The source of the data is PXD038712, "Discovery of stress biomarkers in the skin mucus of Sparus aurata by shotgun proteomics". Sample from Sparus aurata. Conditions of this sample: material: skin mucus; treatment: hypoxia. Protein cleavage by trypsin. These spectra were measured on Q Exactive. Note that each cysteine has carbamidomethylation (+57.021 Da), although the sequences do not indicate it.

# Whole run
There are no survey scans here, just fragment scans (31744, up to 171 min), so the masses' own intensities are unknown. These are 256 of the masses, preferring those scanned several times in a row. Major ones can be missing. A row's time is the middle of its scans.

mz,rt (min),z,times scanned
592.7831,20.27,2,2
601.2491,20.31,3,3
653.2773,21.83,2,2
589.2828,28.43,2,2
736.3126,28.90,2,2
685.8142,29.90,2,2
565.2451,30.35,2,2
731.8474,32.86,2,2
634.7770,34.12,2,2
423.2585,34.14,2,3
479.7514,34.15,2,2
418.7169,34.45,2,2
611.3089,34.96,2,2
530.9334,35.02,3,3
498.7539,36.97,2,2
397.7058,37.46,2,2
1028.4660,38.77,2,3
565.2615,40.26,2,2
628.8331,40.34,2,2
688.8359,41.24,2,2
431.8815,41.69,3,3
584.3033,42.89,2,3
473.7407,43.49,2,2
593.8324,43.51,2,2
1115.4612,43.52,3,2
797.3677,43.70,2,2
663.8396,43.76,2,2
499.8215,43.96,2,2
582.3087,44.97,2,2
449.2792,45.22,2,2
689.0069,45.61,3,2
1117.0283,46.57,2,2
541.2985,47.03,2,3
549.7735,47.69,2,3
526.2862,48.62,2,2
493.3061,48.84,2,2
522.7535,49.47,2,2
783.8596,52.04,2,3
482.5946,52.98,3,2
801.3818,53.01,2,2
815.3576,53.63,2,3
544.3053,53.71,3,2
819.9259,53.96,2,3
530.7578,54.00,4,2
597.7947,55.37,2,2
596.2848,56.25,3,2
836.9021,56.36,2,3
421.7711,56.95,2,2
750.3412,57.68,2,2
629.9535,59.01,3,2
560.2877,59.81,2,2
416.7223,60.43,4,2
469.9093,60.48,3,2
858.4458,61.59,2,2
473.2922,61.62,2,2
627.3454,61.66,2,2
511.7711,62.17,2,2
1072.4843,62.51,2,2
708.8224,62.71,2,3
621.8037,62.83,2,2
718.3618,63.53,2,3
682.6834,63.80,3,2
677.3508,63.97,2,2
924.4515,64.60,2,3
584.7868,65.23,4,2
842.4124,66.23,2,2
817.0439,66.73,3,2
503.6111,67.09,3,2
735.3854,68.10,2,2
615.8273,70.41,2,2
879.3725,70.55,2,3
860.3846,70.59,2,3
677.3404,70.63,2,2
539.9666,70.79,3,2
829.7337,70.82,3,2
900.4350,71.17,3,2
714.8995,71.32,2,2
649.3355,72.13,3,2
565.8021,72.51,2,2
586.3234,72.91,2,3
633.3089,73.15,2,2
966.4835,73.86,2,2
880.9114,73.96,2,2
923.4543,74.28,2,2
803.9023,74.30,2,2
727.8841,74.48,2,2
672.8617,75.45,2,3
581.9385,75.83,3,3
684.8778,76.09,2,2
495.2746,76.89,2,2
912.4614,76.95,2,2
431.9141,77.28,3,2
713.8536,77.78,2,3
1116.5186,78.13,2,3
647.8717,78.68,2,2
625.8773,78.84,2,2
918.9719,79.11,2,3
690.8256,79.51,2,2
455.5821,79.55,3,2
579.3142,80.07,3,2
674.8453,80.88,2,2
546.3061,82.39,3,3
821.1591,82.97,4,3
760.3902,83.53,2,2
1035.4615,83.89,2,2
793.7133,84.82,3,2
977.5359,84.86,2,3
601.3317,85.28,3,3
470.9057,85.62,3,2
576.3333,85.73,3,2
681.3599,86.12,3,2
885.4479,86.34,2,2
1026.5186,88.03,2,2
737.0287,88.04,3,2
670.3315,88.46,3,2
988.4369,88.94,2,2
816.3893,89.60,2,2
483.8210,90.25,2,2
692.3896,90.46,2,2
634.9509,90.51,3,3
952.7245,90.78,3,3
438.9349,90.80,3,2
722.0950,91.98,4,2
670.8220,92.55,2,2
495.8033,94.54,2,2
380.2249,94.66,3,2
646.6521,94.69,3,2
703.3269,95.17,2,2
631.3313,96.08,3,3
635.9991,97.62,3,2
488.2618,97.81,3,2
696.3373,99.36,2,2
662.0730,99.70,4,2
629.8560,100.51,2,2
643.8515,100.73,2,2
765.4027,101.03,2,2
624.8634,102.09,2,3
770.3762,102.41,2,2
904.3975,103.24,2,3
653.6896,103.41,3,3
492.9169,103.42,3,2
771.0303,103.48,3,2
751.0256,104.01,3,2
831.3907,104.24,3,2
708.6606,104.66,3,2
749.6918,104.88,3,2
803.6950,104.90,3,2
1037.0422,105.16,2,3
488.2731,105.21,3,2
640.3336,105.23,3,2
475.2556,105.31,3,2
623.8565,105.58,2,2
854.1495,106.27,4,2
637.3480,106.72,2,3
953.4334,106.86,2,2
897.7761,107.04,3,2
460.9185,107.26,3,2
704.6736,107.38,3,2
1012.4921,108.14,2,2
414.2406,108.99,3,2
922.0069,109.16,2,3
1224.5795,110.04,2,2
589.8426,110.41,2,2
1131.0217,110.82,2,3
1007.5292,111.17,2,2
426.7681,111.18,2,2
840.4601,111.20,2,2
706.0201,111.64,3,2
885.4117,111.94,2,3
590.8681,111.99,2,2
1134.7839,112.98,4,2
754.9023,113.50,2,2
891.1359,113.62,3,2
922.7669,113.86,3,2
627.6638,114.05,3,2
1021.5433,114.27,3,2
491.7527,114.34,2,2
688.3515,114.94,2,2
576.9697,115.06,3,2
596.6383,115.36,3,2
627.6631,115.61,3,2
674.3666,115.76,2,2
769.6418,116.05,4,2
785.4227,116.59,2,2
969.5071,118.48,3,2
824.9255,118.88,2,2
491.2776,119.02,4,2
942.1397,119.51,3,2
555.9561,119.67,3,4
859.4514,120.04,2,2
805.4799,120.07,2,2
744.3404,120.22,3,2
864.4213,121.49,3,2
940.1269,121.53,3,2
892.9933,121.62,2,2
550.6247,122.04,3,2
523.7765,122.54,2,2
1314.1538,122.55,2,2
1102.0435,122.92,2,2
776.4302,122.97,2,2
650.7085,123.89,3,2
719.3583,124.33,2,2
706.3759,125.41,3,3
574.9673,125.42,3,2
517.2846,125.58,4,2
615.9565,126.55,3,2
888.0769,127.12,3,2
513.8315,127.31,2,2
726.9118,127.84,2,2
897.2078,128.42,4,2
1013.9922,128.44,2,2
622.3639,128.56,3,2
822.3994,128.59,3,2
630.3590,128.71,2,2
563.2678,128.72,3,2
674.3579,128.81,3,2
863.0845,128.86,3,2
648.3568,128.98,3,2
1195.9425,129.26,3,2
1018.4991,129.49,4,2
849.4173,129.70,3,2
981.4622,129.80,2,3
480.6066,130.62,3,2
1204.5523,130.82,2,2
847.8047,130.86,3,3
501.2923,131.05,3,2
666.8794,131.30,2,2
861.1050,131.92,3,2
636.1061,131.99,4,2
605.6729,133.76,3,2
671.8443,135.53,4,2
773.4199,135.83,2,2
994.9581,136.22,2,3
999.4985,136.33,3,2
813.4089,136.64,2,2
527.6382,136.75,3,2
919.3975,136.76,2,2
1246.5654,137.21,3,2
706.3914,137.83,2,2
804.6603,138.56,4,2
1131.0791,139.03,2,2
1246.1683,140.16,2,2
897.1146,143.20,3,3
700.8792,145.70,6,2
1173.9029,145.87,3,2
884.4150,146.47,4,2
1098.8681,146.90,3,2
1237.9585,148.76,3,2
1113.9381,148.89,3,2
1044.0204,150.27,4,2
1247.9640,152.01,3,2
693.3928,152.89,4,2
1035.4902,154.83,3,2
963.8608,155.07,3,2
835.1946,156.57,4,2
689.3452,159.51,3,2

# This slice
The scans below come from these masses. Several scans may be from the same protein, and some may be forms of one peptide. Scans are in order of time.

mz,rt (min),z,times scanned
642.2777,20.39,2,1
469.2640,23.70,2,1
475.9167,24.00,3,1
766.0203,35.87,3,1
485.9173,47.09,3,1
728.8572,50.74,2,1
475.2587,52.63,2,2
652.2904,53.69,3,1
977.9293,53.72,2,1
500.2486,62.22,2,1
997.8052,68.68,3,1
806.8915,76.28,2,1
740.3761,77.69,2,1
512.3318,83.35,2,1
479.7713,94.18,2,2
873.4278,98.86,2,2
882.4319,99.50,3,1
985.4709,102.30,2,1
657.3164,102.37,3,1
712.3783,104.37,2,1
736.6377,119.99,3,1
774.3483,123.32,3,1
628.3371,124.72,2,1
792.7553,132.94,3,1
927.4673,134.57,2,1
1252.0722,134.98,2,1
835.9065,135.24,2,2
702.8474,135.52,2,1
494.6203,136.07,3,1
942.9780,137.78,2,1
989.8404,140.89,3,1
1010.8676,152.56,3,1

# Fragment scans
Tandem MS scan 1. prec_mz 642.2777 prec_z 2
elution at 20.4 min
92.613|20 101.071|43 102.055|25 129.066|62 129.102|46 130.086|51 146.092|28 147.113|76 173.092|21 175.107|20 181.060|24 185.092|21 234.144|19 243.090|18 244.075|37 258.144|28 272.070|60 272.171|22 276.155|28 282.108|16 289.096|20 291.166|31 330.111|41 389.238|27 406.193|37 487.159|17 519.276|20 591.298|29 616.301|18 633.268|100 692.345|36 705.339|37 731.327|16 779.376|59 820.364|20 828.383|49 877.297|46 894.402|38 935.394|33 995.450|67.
Ranked matches:
1. QCTDSTSDLEK, probability 99%
From: Serotransferrin (Tf, F2YLA1)
Annotation: a1 (101.071) | imm. E (102.055) | y1-H2O (129.102) | y1-NH3 (130.086) | y1 (147.113) | y2-H2O (258.144) | b2-NH3 (272.070) | y2 (276.155) | b2 (289.096) | y3 (389.238) | b4-H2O (487.159) | y5 (591.298) | precursor-H2O^2+ (633.268) | y6 (692.345) | y7 (779.376) | b8-H2O (877.297) | y8 (894.402) | y9 (995.450)
Likely also present: EAM(+15.99)DDGEIDGSK/2 at m/z 641.76, with y2 (234.144) | y3 (291.166) | y4 (406.193) | y5 (519.276) | y7 (705.339) | y8 (820.364) | y9 (935.394)

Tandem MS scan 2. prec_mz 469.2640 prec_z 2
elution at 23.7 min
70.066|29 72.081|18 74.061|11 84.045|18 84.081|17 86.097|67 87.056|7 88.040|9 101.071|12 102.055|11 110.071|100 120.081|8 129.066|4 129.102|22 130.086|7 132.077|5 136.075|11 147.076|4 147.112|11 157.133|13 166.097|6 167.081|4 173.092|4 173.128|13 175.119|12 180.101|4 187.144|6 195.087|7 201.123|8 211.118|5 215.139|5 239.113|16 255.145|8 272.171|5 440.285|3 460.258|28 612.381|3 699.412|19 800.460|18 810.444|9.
Ranked matches:
1. HTSVQLPR, probability 99%
From: Polypyrimidine tract-binding protein 1 (PTBP1, A0A671UKX6)
Annotation: imm. P (70.066) | imm. V (72.081) | imm. T (74.061) | imm. Q-NH3 (84.045) | imm. L/I (86.097) | imm. Q (101.071) | imm. H (110.071) | y1 (175.119) | a2 (211.118) | b2 (239.113) | y2-NH3 (255.145) | y2 (272.171) | precursor-H2O^2+ (460.258) | y5 (612.381) | y6 (699.412) | y7 (800.460)

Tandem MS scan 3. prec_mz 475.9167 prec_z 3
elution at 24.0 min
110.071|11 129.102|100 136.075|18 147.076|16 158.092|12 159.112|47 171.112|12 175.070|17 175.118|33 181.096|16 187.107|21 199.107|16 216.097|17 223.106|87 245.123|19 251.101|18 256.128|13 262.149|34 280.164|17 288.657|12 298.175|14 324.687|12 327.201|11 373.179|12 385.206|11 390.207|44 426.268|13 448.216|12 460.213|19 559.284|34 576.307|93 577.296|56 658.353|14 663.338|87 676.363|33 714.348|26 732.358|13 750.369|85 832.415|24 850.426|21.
Ranked matches:
1. SYKPTVSSVSQSR, probability 99%
From: Interferon-induced protein 44-like (LOC115591089, A0A671V4W5)
Annotation: imm. Y (136.075) | internal-SS-CO (147.076) | y1-NH3 (158.092) | internal-VS-CO (159.112) | internal-PT-CO (171.112) | internal-SS (175.070) | y1 (175.118) | b3-H2O^2+ (181.096) | internal-VS (187.107) | internal-PT (199.107) | internal-SQ (216.097) | a2 (223.106) | y2-NH3 (245.123) | b2 (251.101) | y2 (262.149) | internal-PTV-H2O (280.164) | y5^2+ (288.657) | internal-PTV (298.175) | internal-KPT (327.201) | y3-NH3 (373.179) | internal-PTVS (385.206) | y3 (390.207) | internal-KPTV (426.268) | y4-NH3 (460.213) | b5-H2O (559.284) | y5 (576.307) | b5 (577.296) | b6-H2O (658.353) | y6 (663.338) | b6 (676.363) | y7-H2O (732.358) | y7 (750.369) | b8-H2O (832.415) | b8 (850.426)

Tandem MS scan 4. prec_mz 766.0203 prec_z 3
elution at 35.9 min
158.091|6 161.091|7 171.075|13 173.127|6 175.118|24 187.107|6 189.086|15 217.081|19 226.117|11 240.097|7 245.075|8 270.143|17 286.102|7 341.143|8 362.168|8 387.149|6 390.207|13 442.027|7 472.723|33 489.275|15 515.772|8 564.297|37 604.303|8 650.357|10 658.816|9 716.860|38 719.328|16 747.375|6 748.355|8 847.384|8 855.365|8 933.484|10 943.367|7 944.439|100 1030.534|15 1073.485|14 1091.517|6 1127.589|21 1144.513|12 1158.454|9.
Ranked matches:
1. STVTSTSTSATQAEPQDDVSGAR, probability 90%
From: Proline dehydrogenase (prodhb, A0A671XMM6)
Annotation: y1-NH3 (158.091) | a2 (161.091) | b2-H2O (171.075) | y1 (175.118) | internal-VS (187.107) | b2 (189.086) | internal-PQ (226.117) | b3-H2O (270.143) | internal-PQD (341.143) | y4 (390.207) | y9^2+ (472.723) | y5 (489.275) | y6 (604.303) | y7 (719.328) | y8 (847.384) | y9 (944.439) | y10 (1073.485) | y11 (1144.513)

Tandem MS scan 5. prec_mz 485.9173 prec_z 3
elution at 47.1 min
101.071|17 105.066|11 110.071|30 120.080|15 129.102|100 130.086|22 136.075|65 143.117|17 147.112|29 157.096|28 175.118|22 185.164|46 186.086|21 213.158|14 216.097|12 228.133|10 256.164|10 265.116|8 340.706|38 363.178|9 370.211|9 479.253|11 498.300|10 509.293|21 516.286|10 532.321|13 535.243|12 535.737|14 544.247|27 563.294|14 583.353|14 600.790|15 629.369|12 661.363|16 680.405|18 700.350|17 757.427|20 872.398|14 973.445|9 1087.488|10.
Ranked matches:
1. GVVINTGDHTVMGR, probability 99%
From: Sodium/potassium-transporting ATPase subunit alpha (ATP1A1, A0A671YXF5)
Annotation: imm. H (110.071) | a2 (129.102) | b2 (157.096) | y1 (175.118) | internal-VI-CO (185.164) | internal-VI (213.158) | internal-NT (216.097) | internal-IN (228.133) | b3 (256.164) | y3 (363.178) | y10-H2O^2+ (535.243) | y10-NH3^2+ (535.737) | y10^2+ (544.247) | y5 (563.294) | y11^2+ (600.790) | y6 (700.350) | y8 (872.398) | y9 (973.445) | y10 (1087.488)

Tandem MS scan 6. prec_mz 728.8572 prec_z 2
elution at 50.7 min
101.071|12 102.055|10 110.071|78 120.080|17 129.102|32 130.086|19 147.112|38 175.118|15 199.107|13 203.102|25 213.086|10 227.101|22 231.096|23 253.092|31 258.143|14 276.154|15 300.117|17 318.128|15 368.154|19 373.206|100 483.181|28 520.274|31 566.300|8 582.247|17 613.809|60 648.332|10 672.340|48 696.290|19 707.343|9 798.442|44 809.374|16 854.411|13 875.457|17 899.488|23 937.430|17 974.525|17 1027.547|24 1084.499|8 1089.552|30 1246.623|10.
Ranked matches:
1. TEHDVNIQFPEK, probability 99%
From: Vigilin (HDLBP, A0A671VJ82)
Annotation: imm. Q (101.071) | imm. E (102.055) | imm. H (110.071) | imm. F (120.080) | y1-H2O (129.102) | y1-NH3 (130.086) | y1 (147.112) | internal-PE-CO (199.107) | a2 (203.102) | b2-H2O (213.086) | internal-PE (227.101) | b2 (231.096) | internal-HD (253.092) | y2-H2O (258.143) | y2 (276.154) | b3 (368.154) | y3 (373.206) | b4 (483.181) | y4 (520.274) | b5 (582.247) | y10^2+ (613.809) | y5 (648.332) | b6 (696.290) | b7 (809.374) | y7 (875.457) | b8 (937.430) | y8 (974.525) | b9 (1084.499) | y9 (1089.552)

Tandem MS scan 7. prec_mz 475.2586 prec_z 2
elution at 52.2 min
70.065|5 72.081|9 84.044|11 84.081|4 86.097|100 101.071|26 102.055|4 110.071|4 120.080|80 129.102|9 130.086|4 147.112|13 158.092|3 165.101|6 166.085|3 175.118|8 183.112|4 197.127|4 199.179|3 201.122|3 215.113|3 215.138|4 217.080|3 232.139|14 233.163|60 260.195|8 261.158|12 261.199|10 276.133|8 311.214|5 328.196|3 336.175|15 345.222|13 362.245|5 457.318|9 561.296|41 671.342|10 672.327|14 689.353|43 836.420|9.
Ranked matches:
1. LFQSELGR, probability 99%
From: Serotransferrin (Tf, F2YLA1)
Annotation: imm. E-H2O (84.044) | imm. L/I (86.097) | imm. Q (101.071) | imm. E (102.055) | imm. F (120.080) | y1-NH3 (158.092) | y1 (175.118) | y2-NH3 (215.113) | internal-SE (217.080) | y2 (232.139) | a2 (233.163) | b2 (261.158) | internal-FQ (276.133) | y3-NH3 (328.196) | y6-H2O^2+ (336.175) | y3 (345.222) | y5 (561.296) | y6-H2O (671.342) | y6-NH3 (672.327) | y6 (689.353) | y7 (836.420)

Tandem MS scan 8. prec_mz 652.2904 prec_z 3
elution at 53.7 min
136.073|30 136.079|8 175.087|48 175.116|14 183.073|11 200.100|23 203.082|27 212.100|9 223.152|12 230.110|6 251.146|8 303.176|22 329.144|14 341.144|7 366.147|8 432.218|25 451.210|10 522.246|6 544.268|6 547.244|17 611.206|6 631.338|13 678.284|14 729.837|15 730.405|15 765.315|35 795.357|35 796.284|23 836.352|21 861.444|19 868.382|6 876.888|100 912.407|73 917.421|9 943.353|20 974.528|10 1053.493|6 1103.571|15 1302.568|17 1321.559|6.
Ranked matches:
1. MAYMRPPGGSAASMDEQR, probability 99%
From: Vigilin (HDLBP, A0A671VJ82)
Annotation: imm. Y (136.073) | a2 (175.087) | y1 (175.116) | b2 (203.082) | internal-PGG (212.100) | internal-SAA (230.110) | y2 (303.176) | b3 (366.147) | y3 (432.218) | internal-YMR (451.210) | internal-AYMR (522.246) | y4 (547.244) | y5 (678.284) | y14^2+ (729.837) | y6 (765.315) | y15^2+ (795.357) | y7 (836.352) | y16-NH3^2+ (868.382) | y16^2+ (876.888) | y17^2+ (912.407) | y13 (1302.568)

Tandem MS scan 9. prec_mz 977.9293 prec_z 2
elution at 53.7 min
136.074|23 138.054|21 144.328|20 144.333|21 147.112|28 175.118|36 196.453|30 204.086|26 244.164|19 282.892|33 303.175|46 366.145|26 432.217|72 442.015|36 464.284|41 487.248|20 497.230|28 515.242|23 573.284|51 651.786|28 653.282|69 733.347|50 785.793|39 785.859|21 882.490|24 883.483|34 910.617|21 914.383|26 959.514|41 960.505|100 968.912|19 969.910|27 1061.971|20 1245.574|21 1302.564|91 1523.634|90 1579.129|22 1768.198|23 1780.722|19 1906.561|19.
The same neutral mass as scan 8, in a different charge state and at about the same time. The peaks in common include scan 8's b3, y1, y2, y3 and y13.
Ranked matches:
1. MAYMRPPGGSAASMDEQR, probability 90%
From: Vigilin (HDLBP, A0A671VJ82)
Annotation: imm. Y (136.074) | y1 (175.118) | y2 (303.175) | b3 (366.145) | y3 (432.217) | y13^2+ (651.786) | b5 (653.282) | precursor-H2O^2+ (968.912) | y13 (1302.564) | b15 (1523.634) | b17 (1780.722)

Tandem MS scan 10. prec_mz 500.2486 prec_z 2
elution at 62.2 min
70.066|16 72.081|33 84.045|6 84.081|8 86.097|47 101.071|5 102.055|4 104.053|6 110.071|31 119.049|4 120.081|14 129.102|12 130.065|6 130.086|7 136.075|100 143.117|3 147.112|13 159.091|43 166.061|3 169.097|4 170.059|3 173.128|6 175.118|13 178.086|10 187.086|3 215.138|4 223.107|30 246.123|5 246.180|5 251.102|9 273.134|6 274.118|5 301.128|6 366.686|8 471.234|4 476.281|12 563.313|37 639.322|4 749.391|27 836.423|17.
Ranked matches:
1. YSWSSTLR, probability 99%
From: Ig-like domain-containing protein (A0A671TI55)
Annotation: imm. L/I (86.097) | imm. Y (136.075) | imm. W (159.091) | y1 (175.118) | internal-TL (215.138) | a2 (223.107) | internal-SW-CO (246.123) | b2 (251.102) | internal-SW (274.118) | y6-NH3^2+ (366.686) | y4 (476.281) | y5 (563.313) | y6 (749.391) | y7 (836.423)

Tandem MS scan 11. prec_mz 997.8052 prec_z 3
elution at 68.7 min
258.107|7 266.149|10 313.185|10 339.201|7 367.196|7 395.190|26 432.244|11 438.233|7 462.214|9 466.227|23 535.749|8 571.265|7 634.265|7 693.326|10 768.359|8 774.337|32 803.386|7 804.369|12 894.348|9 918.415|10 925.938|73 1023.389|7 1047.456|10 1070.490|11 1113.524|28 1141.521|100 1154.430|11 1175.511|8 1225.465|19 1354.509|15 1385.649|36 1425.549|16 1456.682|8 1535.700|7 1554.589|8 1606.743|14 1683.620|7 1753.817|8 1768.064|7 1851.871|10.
Ranked matches:
1. FPEREDPQAAPPAEAPIQENGEAN(+0.98)GEVK, probability 55%
2. FPEREDPQAAPPAEAPIQEN(+0.98)GEANGEVK, probability 35%
The fragments leave the site open.
From: Vigilin (HDLBP, A0A671VJ82)
Annotation (best match): internal-QE (258.107) | internal-APP (266.149) | internal-PIQ (339.201) | internal-PPAE (395.190) | y4 (432.244) | internal-PPAEA (466.227) | b9^2+ (535.749) | b10^2+ (571.265) | y13^2+ (693.326) | b14^2+ (768.359) | b6 (774.337) | y8 (804.369) | y9 (918.415) | y18^2+ (925.938) | y10 (1047.456) | b9 (1070.490) | a10 (1113.524) | b10 (1141.521) | y11 (1175.511) | y13 (1385.649) | y14 (1456.682) | b14 (1535.700) | b15 (1606.743) | y17 (1753.817)

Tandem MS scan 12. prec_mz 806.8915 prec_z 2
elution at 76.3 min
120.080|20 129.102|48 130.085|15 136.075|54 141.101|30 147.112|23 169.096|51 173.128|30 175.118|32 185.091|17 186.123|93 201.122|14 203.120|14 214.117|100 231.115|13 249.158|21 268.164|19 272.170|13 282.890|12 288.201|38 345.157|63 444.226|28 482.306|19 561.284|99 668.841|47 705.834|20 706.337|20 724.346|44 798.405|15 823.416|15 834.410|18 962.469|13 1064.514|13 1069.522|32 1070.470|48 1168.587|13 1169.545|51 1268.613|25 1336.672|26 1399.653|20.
Ranked matches:
1. NVMVVSCVYPTSEK, probability 99%
From: Protein phosphatase 4, regulatory subunit 2a (LOC115585142, A0A671U2J7)
Annotation: y1-H2O (129.102) | y1-NH3 (130.085) | imm. Y (136.075) | y1 (147.112) | a2 (186.123) | internal-VM-CO (203.120) | b2 (214.117) | internal-VM (231.115) | b3 (345.157) | b4 (444.226) | y5 (561.284) | y6-H2O (706.337) | y6 (724.346) | y7 (823.416) | y9 (1070.470) | y10 (1169.545) | y11 (1268.613) | y12 (1399.653)
Likely also present: LYPAVNENETPLPR/2 at m/z 806.92, with y1 (175.118) | y2 (272.170) | y4 (482.306) | y9 (1069.522) | y10 (1168.587) | y12 (1336.672)

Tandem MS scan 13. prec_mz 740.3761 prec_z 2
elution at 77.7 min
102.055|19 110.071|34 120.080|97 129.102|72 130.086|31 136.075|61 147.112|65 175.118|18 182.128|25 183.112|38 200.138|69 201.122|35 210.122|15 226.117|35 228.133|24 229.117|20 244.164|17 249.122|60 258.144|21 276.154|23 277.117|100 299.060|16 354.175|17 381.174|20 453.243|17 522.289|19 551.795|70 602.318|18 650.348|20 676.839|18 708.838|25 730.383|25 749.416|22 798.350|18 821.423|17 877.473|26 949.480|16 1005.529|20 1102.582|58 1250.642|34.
Ranked matches:
1. FETPQQVQFVEK, probability 99%
From: Exocyst complex component 2 (EXOC2, A0A671VY31)
Annotation: imm. E (102.055) | imm. F (120.080) | y1-H2O (129.102) | y1-NH3 (130.086) | y1 (147.112) | internal-QV-CO (200.138) | internal-VE-CO (201.122) | internal-PQ (226.117) | internal-QV (228.133) | internal-VE (229.117) | a2 (249.122) | y2-H2O (258.144) | y2 (276.154) | b2 (277.117) | internal-PQQ (354.175) | internal-PQQV (453.243) | y4 (522.289) | y9^2+ (551.795) | y10^2+ (602.318) | y5 (650.348) | y6 (749.416) | y7 (877.473) | y8 (1005.529) | y9 (1102.582)

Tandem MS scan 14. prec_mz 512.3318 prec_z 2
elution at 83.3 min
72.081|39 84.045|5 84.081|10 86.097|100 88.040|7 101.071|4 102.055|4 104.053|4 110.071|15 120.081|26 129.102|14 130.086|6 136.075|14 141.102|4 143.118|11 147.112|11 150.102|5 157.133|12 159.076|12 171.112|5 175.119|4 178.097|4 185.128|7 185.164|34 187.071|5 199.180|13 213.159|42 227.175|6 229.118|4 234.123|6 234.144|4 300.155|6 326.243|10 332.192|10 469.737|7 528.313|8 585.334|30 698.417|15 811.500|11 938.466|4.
Ranked matches:
1. VLLIGPVGAGK, probability 99%
From: Interferon-induced protein 44-like (LOC115591089, A0A671V4W5)
Annotation: imm. V (72.081) | imm. K-NH3 (84.081) | imm. L/I (86.097) | y1-H2O (129.102) | y1-NH3 (130.086) | internal-IG-CO (143.118) | y1 (147.112) | internal-IG (171.112) | a2 (185.164) | internal-LL-CO (199.180) | b2 (213.159) | internal-LL (227.175) | b3 (326.243) | y4 (332.192) | y6 (528.313) | y7 (585.334) | y8 (698.417) | y9 (811.500)

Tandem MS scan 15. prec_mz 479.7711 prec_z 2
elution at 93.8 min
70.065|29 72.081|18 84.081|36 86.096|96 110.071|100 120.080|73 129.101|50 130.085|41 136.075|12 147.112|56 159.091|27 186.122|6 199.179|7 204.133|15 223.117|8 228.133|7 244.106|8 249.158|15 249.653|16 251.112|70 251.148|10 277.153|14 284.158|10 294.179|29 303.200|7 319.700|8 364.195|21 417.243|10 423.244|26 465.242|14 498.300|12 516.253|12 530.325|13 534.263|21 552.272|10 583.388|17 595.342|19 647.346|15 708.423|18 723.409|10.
Ranked matches:
1. (+42.01)-AHLTSLFK, probability 99%
From: Cytosolic non-specific dipeptidase (CNDP2, A0A671W6L7)
Annotation: imm. K-NH3 (84.081) | imm. L/I (86.096) | imm. H (110.071) | imm. F (120.080) | y1-H2O (129.101) | y1-NH3 (130.085) | y1 (147.112) | a2 (223.117) | b2 (251.112) | internal-HL (251.148) | y2-NH3 (277.153) | y2 (294.179) | b3 (364.195) | y7^2+ (423.244) | b4 (465.242) | b5-H2O (534.263) | b5 (552.272) | y5 (595.342) | b6-H2O (647.346) | y6 (708.423)
Likely also present: IIRDPAGWLNVGK/3 at m/z 480.28, with y2 (204.133) | y3 (303.200) | y4 (417.243) | b4 (498.300) | y5 (530.325) | b7 (723.409)

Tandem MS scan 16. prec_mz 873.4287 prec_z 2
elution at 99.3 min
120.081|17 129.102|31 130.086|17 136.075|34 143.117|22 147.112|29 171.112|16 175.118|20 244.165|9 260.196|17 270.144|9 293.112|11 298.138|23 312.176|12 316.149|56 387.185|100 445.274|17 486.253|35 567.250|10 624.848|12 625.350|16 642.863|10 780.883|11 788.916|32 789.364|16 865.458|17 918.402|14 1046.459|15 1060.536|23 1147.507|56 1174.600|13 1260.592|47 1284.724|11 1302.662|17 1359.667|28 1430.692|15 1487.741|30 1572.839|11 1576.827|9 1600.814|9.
Ranked matches:
1. (+42.01)-SSVAVLTQESFNEHR, probability 99%
From: Vigilin (HDLBP, A0A671VJ82)
Annotation: imm. F (120.081) | y1 (175.118) | b3-H2O (298.138) | y2 (312.176) | b3 (316.149) | b4 (387.185) | b5 (486.253) | y6 (789.364) | y7 (918.402) | y8 (1046.459) | y9 (1147.507) | y10 (1260.592) | y11 (1359.667) | y12 (1430.692)
Likely also present: AVYEAELRELQGQIK/2 at m/z 873.97, with y1 (147.112) | b2 (171.112) | y2 (260.196) | y4 (445.274) | b10 (1174.600) | y11 (1284.724) | b11 (1302.662) | b13 (1487.741) | y13 (1576.827)

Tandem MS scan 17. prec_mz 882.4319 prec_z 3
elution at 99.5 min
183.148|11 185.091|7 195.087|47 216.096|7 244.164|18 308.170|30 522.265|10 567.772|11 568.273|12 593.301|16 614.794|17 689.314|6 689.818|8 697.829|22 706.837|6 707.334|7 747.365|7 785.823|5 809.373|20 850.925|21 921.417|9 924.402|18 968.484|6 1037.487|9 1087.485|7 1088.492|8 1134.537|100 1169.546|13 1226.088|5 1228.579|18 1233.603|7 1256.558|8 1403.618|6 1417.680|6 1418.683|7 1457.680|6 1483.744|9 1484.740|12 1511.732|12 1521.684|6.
Ranked matches:
1. GHLPDRYQFNPSVPLDSEAPSYR, probability 90%
From: Interferon-induced protein 44-like (LOC115591089, A0A671V4W5)
Annotation: internal-PS (185.091) | b2 (195.087) | b3 (308.170) | y4 (522.265) | y10^2+ (567.772) | y10^2+ iso1 (568.273) | y5 (593.301) | b10^2+ (614.794) | b12-H2O^2+ (697.829) | b12^2+ (706.837) | b12^2+ iso1 (707.334) | b13-H2O^2+ (747.365) | y7 (809.373) | y8 (924.402) | y9 (1037.487) | y10 (1134.537) | y20^2+ (1169.546) | y21^2+ (1226.088) | b10 (1228.579) | y11 (1233.603) | y13 (1417.680) | y13 iso1 (1418.683) | a13 (1483.744) | a13 iso1 (1484.740) | b13 (1511.732)

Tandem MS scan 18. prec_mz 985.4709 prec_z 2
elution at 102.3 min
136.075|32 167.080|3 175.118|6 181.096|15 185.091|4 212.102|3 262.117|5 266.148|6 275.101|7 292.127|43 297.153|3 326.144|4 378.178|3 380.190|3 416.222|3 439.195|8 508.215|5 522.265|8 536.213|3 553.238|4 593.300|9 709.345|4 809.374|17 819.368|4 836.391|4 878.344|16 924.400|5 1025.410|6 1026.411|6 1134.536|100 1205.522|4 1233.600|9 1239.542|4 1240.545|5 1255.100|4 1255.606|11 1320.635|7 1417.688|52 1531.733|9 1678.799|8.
Against scan 17, the neutral mass is about 675.35 Da lighter. The peaks in common include scan 17's y4, y5, y7, y8, y10, y11 and y13. Moved by the same mass: scan 17's b10 to 553.238 (b4 here), b13 to 836.391 (b7 here).
Ranked matches:
1. YQFNPSVPLDSEAPSYR, probability 99%
From: Interferon-induced protein 44-like (LOC115591089, A0A671V4W5)
Annotation: imm. Y (136.075) | internal-PS-H2O (167.080) | y1 (175.118) | internal-PS (185.091) | internal-NP (212.102) | internal-FN (262.117) | b2-NH3 (275.101) | b2 (292.127) | b3 (439.195) | y4 (522.265) | b4-NH3 (536.213) | b4 (553.238) | y5 (593.300) | y13^2+ (709.345) | y7 (809.374) | b7-NH3 (819.368) | b7 (836.391) | y8 (924.400) | y10 (1134.536) | y11 (1233.600) | y12 (1320.635) | y13 (1417.688) | y14 (1531.733) | y15 (1678.799)
Likely also present: GCTM(+15.99)YVTLFPCNECAK/2 at m/z 983.91, with y3 (378.178) | y7 (878.344) | y8 (1025.410) | y10 (1239.542)

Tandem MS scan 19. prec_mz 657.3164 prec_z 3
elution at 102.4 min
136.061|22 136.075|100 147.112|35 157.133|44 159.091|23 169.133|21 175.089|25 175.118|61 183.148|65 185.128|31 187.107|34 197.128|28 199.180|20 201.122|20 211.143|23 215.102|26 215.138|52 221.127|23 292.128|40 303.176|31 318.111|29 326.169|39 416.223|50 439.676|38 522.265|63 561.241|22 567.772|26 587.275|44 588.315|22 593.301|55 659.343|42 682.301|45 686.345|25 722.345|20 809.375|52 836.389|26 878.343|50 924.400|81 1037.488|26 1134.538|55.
The same neutral mass as scan 18, at another charge and at about the same time. Recurring here: that scan's b2, b7, y1, y4, y5, y7, y8 and y10.
Ranked matches:
1. YQFNPSVPLDSEAPSYR, probability 99%
From: Interferon-induced protein 44-like (LOC115591089, A0A671V4W5)
Annotation: imm. Y (136.075) | y1 (175.118) | b2 (292.128) | internal-PLD (326.169) | y4 (522.265) | y10^2+ (567.772) | y5 (593.301) | y6 (722.345) | y7 (809.375) | b7 (836.389) | y8 (924.400) | y9 (1037.488) | y10 (1134.538)

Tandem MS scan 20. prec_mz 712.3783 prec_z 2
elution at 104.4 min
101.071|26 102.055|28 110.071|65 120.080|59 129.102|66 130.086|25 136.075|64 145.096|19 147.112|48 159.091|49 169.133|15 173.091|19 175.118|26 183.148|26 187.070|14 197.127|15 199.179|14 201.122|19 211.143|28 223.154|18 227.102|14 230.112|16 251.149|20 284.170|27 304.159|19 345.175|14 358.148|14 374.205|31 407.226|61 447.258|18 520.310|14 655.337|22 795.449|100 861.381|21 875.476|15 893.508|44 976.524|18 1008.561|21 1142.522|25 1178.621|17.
Ranked matches:
1. TAGWNVPMGLIHK, probability 99%
From: Serotransferrin (Tf, F2YLA1)
Annotation: imm. H (110.071) | y1-H2O (129.102) | y1-NH3 (130.086) | a2 (145.096) | y1 (147.112) | imm. W (159.091) | b2 (173.091) | b3 (230.112) | y2 (284.170) | internal-GWN (358.148) | y7 (795.449) | y9 (1008.561)

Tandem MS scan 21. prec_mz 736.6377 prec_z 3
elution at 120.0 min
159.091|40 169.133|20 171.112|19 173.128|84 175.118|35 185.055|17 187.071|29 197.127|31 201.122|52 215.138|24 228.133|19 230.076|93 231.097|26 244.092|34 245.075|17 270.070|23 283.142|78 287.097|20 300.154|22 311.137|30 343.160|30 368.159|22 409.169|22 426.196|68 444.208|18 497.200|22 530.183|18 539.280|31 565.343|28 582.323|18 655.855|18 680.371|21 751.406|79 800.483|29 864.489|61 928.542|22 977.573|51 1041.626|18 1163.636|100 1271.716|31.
Ranked matches:
1. DNLTLWTSDQQDDEGGEGNN, probability 60%
From: Tyrosine 3-monooxygenase/tryptophan 5-monooxygenase activation protein gamma (YWHAG, A0A671TPX3), if the peptide is right
Annotation: imm. W (159.091) | b2 (230.076) | internal-EGG (244.092) | y3-NH3 (287.097) | b3 (343.160) | b4-H2O (426.196) | b4 (444.208) | y6-NH3 (530.183) | b5-H2O (539.280)
Likely also present: YFGELLADVYRK/2 at m/z 737.39, with b2 (311.137) | b3 (368.159) | b4 (497.200) | y4 (565.343) | y5 (680.371) | y6 (751.406) | y7 (864.489) | y8 (977.573) | y10 (1163.636)

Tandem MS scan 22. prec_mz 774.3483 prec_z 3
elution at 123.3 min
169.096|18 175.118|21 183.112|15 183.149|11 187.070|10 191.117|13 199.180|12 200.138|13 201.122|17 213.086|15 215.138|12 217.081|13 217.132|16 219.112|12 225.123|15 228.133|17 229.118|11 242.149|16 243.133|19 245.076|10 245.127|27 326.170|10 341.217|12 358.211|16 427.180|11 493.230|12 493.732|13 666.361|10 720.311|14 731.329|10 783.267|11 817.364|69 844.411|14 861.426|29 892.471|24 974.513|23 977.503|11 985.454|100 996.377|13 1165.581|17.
Ranked matches:
1. MMDEFEVNIQVPAPDQQSDK, probability 90%
From: Vigilin (HDLBP, A0A671VJ82)
Annotation: b2-H2O (245.076) | internal-IQV (341.217) | y9^2+ (493.230) | y9^2+ iso1 (493.732) | y6 (720.311) | b6 (783.267) | y7 (817.364) | y9 (985.454) | b8 (996.377)

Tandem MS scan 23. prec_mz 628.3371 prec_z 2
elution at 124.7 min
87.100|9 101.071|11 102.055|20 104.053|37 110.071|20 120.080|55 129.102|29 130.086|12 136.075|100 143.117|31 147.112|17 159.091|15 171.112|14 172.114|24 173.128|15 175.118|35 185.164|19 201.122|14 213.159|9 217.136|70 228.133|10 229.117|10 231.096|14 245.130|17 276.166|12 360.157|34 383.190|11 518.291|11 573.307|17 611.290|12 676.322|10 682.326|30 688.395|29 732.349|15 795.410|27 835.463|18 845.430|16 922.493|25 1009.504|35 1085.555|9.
Ranked matches:
1. GLYSFGLLETR, probability 99%
From: Tetratricopeptide repeat protein 38 (TTC38, A0A671YTU2)
Annotation: imm. E (102.055) | imm. F (120.080) | imm. Y (136.075) | a2 (143.117) | b2 (171.112) | y1 (175.118) | y2 (276.166) | y4 (518.291) | y6 (688.395) | y7 (835.463) | y8 (922.493) | y9 (1085.555)
Likely also present: MIDVIAYSWR/2 at m/z 627.32, with b2 (245.130) | b3 (360.157) | y4 (611.290) | y5 (682.326) | y6 (795.410) | y8 (1009.504)

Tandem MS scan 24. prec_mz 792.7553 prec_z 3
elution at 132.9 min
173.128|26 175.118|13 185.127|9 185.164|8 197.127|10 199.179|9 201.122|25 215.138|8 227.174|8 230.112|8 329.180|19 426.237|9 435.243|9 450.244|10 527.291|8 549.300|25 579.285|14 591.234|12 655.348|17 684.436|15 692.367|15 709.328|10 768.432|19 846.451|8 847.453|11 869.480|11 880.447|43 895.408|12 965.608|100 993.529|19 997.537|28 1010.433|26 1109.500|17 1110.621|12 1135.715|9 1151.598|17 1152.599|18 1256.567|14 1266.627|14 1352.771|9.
Ranked matches:
1. RLEQQLTQIDGTLSTIEFQR, probability 99%
From: Charged multivesicular body protein 4C (chmp4c, A0A671VSL0)
Annotation: y1 (175.118) | b7-H2O^2+ (426.237) | b7^2+ (435.243) | y3 (450.244) | b4 (527.291) | y4 (579.285) | b5 (655.348) | y5 (692.367) | b6 (768.432) | b7 (869.480) | y7 (880.447) | y8 (993.529) | b8 (997.537) | b9 (1110.621) | y10 (1151.598) | y10 iso1 (1152.599) | y11 (1266.627)

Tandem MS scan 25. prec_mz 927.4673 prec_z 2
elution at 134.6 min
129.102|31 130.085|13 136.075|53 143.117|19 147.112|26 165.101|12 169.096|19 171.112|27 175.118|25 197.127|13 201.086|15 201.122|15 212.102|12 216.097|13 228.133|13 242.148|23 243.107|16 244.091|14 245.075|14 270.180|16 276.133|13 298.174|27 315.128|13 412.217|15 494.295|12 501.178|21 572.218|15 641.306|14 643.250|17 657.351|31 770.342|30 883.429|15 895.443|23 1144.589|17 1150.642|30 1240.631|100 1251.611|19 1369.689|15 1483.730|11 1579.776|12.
Ranked matches: no reliable match

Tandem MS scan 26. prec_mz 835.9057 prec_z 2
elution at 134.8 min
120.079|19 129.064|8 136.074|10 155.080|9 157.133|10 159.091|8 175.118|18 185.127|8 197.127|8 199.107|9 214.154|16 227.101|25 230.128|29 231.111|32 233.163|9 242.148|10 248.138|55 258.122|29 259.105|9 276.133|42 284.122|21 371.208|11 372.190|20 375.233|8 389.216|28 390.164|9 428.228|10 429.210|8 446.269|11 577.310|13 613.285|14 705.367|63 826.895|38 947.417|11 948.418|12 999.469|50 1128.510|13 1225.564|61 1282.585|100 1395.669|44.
Ranked matches:
1. QFLGPEYMGAMASLR, probability 99%
From: Serotransferrin (Tf, F2YLA1)
Annotation: imm. F (120.079) | internal-GA (129.064) | imm. Y (136.074) | internal-GP (155.080) | y1 (175.118) | internal-PE-CO (199.107) | internal-PE (227.101) | a2 (248.138) | b2-H2O (258.122) | b2-NH3 (259.105) | b2 (276.133) | internal-GPE (284.122) | b3-H2O (371.208) | b3-NH3 (372.190) | y3 (375.233) | b3 (389.216) | internal-PEY (390.164) | b4-H2O (428.228) | b4-NH3 (429.210) | y4 (446.269) | y5 (577.310) | y11^2+ (613.285) | y7 (705.367) | precursor-H2O^2+ (826.895) | b8-H2O (948.418) | y9 (999.469) | y10 (1128.510) | y11 (1225.564) | y12 (1282.585) | y13 (1395.669)

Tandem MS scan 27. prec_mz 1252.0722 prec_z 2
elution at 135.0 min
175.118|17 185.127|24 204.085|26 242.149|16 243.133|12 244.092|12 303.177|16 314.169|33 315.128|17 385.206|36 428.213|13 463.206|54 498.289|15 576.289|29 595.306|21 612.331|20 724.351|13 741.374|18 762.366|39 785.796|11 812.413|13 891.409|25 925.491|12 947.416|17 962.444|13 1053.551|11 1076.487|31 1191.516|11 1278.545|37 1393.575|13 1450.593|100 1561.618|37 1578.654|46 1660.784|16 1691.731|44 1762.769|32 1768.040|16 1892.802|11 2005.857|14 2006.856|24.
Ranked matches:
1. ALEALNEALQGDSDNAEWLCQR, probability 90%
From: SGT1 homolog, MIS12 kinetochore complex assembly cochaperone (SUGT1, A0A671WQ40)
Annotation: y1 (175.118) | b2 (185.127) | internal-LQ (242.149) | internal-LE (243.133) | internal-NE (244.092) | y2 (303.177) | b3 (314.169) | internal-NEA (315.128) | b4 (385.206) | internal-EALN (428.213) | y3 (463.206) | b5 (498.289) | y4 (576.289) | b6-NH3 (595.306) | b6 (612.331) | b7-NH3 (724.351) | b7 (741.374) | y5 (762.366) | b8 (812.413) | y6 (891.409) | b9 (925.491) | y7 (962.444) | b10 (1053.551) | y8 (1076.487) | y9 (1191.516) | y10 (1278.545) | y11 (1393.575) | y12 (1450.593) | y13-NH3 (1561.618) | y13 (1578.654) | y14 (1691.731) | y15 (1762.769) | y17 (2005.857) | y17 iso1 (2006.856)

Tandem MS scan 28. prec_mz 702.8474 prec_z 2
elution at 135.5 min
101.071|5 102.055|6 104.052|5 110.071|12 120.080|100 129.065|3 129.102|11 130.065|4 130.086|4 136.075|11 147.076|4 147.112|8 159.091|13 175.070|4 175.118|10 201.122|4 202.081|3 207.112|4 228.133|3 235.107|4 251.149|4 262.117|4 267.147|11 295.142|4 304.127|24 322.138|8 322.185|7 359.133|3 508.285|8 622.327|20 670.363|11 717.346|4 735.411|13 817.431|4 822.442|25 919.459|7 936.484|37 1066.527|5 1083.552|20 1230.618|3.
Ranked matches:
1. SSFFNSINSVFR, probability 99%
From: Interferon-induced protein 44-like (LOC115591089, A0A671V4W5)
Annotation: imm. F (120.080) | a2 (147.076) | b2 (175.070) | y1 (175.118) | internal-SI (201.122) | internal-NS (202.081) | internal-SF-CO (207.112) | internal-IN (228.133) | internal-SF (235.107) | internal-FN (262.117) | internal-FF-CO (267.147) | internal-FF (295.142) | b3-H2O (304.127) | b3 (322.138) | y2 (322.185) | y4 (508.285) | y5 (622.327) | y6 (735.411) | y7 (822.442) | y8-NH3 (919.459) | y8 (936.484) | y9-NH3 (1066.527) | y9 (1083.552) | y10 (1230.618)

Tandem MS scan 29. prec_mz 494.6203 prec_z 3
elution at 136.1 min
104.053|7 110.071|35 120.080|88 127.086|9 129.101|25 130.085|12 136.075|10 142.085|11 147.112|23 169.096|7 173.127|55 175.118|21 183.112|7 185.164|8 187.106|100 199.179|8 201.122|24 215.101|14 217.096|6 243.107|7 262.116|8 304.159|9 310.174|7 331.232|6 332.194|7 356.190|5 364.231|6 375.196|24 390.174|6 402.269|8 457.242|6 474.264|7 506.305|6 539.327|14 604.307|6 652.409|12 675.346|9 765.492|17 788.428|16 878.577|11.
Ranked matches:
1. DVFNQLLIHAALK, probability 99%
From: Tetratricopeptide repeat protein 38 (TTC38, A0A671YTU2)
Annotation: imm. H (110.071) | imm. F (120.080) | y1-H2O (129.101) | y1-NH3 (130.085) | y1 (147.112) | a2 (187.106) | b2 (215.101) | internal-NQ (243.107) | internal-FN (262.116) | y3 (331.232) | internal-NQL (356.190) | internal-LIH (364.231) | internal-FNQ (390.174) | y4 (402.269) | y5 (539.327) | y6 (652.409) | y7 (765.492) | y8 (878.577)

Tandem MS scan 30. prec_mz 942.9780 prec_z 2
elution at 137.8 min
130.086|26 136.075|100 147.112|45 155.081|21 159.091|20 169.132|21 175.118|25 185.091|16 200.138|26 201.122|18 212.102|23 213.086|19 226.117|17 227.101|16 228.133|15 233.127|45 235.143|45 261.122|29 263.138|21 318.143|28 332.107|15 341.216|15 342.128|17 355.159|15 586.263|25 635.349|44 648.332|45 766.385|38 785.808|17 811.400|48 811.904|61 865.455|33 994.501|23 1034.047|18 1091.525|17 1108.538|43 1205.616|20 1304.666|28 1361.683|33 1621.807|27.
Ranked matches:
1. YVPYGPVNEVMPYLSR isolated at M+1, probability 99%
From: Proline dehydrogenase (prodhb, A0A671XMM6)
Annotation: imm. Y (136.075) | internal-GP (155.081) | y1 (175.118) | internal-LS (201.122) | internal-PY-CO (233.127) | a2 (235.143) | internal-PY (261.122) | b2 (263.138) | internal-PYG (318.143) | y5 (635.349) | y6 (766.385) | y14^2+ (811.400) | y14^2+ iso1 (811.904) | y7 (865.455) | y8 (994.501) | y9-NH3 (1091.525) | y9 (1108.538) | y11 (1304.666) | y12 (1361.683) | y14 (1621.807)

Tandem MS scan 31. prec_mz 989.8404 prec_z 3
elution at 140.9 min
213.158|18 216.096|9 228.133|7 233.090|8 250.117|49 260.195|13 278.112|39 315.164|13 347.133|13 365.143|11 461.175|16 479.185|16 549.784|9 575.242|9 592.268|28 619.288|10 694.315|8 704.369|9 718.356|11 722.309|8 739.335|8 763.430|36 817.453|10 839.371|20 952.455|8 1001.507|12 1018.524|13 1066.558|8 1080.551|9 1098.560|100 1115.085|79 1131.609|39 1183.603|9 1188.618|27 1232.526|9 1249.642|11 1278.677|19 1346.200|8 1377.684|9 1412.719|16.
Ranked matches:
1. NYSNIFPPSATLHLSNIPPSVVEDDLK, probability 90%
From: Polypyrimidine tract-binding protein 1 (PTBP1, A0A671UKX6)
Annotation: internal-NI (228.133) | a2 (250.117) | y2 (260.195) | b2 (278.112) | internal-SNI (315.164) | b3-H2O (347.133) | b3 (365.143) | b4-H2O (461.175) | b4 (479.185) | y10^2+ (549.784) | b5-NH3 (575.242) | b5 (592.268) | y5 (619.288) | y6 (718.356) | b6-NH3 (722.309) | b6 (739.335) | y9 (1001.507) | y20^2+ (1066.558) | y10-H2O (1080.551) | y10 (1098.560) | y21^2+ (1115.085) | y22^2+ (1188.618) | y13 (1412.719)

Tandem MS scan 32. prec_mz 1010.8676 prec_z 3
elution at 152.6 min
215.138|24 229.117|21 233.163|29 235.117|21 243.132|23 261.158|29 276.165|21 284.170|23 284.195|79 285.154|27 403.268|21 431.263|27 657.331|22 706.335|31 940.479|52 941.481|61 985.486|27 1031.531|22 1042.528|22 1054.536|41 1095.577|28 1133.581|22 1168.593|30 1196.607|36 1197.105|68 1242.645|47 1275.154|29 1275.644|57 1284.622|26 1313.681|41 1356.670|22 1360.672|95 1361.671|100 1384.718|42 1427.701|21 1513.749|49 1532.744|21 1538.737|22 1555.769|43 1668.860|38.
Ranked matches:
1. GLLFLETSALASTNVEAAFNNVLEEIHK, probability 90%
From: Ras-related protein Rab-25 (RAB25, A0A671W2J7)
Annotation: y2 (284.170) | b3 (284.195) | a4 (403.268) | b4 (431.263) | y9 (1095.577) | y10 (1242.645) | y11 (1313.681) | y12 (1384.718) | y13 (1513.749)

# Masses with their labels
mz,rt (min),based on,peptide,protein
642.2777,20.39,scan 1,QCTDSTSDLEK,Serotransferrin (F2YLA1)
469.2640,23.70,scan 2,HTSVQLPR,PTBP1
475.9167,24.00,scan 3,SYKPTVSSVSQSR,Interferon-induced protein 44-like (A0A671V4W5)
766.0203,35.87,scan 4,STVTSTSTSATQAEPQDDVSGAR,prodhb
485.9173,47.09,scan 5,GVVINTGDHTVMGR,ATP1A1
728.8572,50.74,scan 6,TEHDVNIQFPEK,HDLBP
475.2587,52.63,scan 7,LFQSELGR,Serotransferrin (F2YLA1)
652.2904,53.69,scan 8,MAYMRPPGGSAASMDEQR,HDLBP
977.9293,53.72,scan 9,MAYMRPPGGSAASMDEQR,HDLBP
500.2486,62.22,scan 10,YSWSSTLR,Ig-like domain-containing protein (A0A671TI55)
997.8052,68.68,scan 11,FPEREDPQAAPPAEAPIQENGEAN(+0.98)GEVK (site uncertain),HDLBP
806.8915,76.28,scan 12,NVMVVSCVYPTSEK,"Protein phosphatase 4, regulatory subunit 2a (A0A671U2J7)"
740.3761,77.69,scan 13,FETPQQVQFVEK,EXOC2
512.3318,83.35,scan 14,VLLIGPVGAGK,Interferon-induced protein 44-like (A0A671V4W5)
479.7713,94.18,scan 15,(+42.01)-AHLTSLFK,CNDP2
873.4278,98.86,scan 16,(+42.01)-SSVAVLTQESFNEHR,HDLBP
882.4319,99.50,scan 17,GHLPDRYQFNPSVPLDSEAPSYR,Interferon-induced protein 44-like (A0A671V4W5)
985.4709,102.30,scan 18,YQFNPSVPLDSEAPSYR,Interferon-induced protein 44-like (A0A671V4W5)
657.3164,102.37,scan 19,YQFNPSVPLDSEAPSYR,Interferon-induced protein 44-like (A0A671V4W5)
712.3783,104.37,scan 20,TAGWNVPMGLIHK,Serotransferrin (F2YLA1)
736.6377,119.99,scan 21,DNLTLWTSDQQDDEGGEGNN (uncertain),"YWHAG, if the peptide is right"
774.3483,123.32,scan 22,MMDEFEVNIQVPAPDQQSDK,HDLBP
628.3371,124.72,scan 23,GLYSFGLLETR,TTC38
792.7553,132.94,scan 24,RLEQQLTQIDGTLSTIEFQR,chmp4c
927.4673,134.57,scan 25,no label,-
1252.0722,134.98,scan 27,ALEALNEALQGDSDNAEWLCQR,SUGT1
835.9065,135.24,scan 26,QFLGPEYMGAMASLR,Serotransferrin (F2YLA1)
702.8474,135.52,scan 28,SSFFNSINSVFR,Interferon-induced protein 44-like (A0A671V4W5)
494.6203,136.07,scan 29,DVFNQLLIHAALK,TTC38
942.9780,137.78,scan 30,YVPYGPVNEVMPYLSR isolated at M+1,prodhb
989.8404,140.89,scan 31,NYSNIFPPSATLHLSNIPPSVVEDDLK,PTBP1
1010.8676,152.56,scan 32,GLLFLETSALASTNVEAAFNNVLEEIHK,RAB25

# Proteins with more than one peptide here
- Scans 1, 7, 20 and 26: 4 peptides of Serotransferrin (Tf, F2YLA1). These scans cover residues 459-471, 626-633 and 655-680 of its 691 residues.
- Scans 2 and 31: 2 peptides of Polypyrimidine tract-binding protein 1 (PTBP1, A0A671UKX6). These scans cover residues 461-468 and 495-521 of its 581 residues.
- Scans 3, 14, 17, 18, 19 and 28: 5 peptides of Interferon-induced protein 44-like (LOC115591089, A0A671V4W5). These scans cover residues 292-327 and 390-412 of its 552 residues.
- Scans 4 and 30: 2 peptides of Proline dehydrogenase (prodhb, A0A671XMM6). These scans cover residues 70-92 and 615-630 of its 668 residues.
- Scans 6, 8, 9, 11, 16 and 22: 5 peptides of Vigilin (HDLBP, A0A671VJ82). These scans cover residues 2-16, 913-940, 1001-1020, 1083-1094 and 1209-1226 of its 1274 residues.
- Scans 23 and 29: 2 peptides of Tetratricopeptide repeat protein 38 (TTC38, A0A671YTU2). These scans cover residues 186-196 and 418-430 of its 469 residues.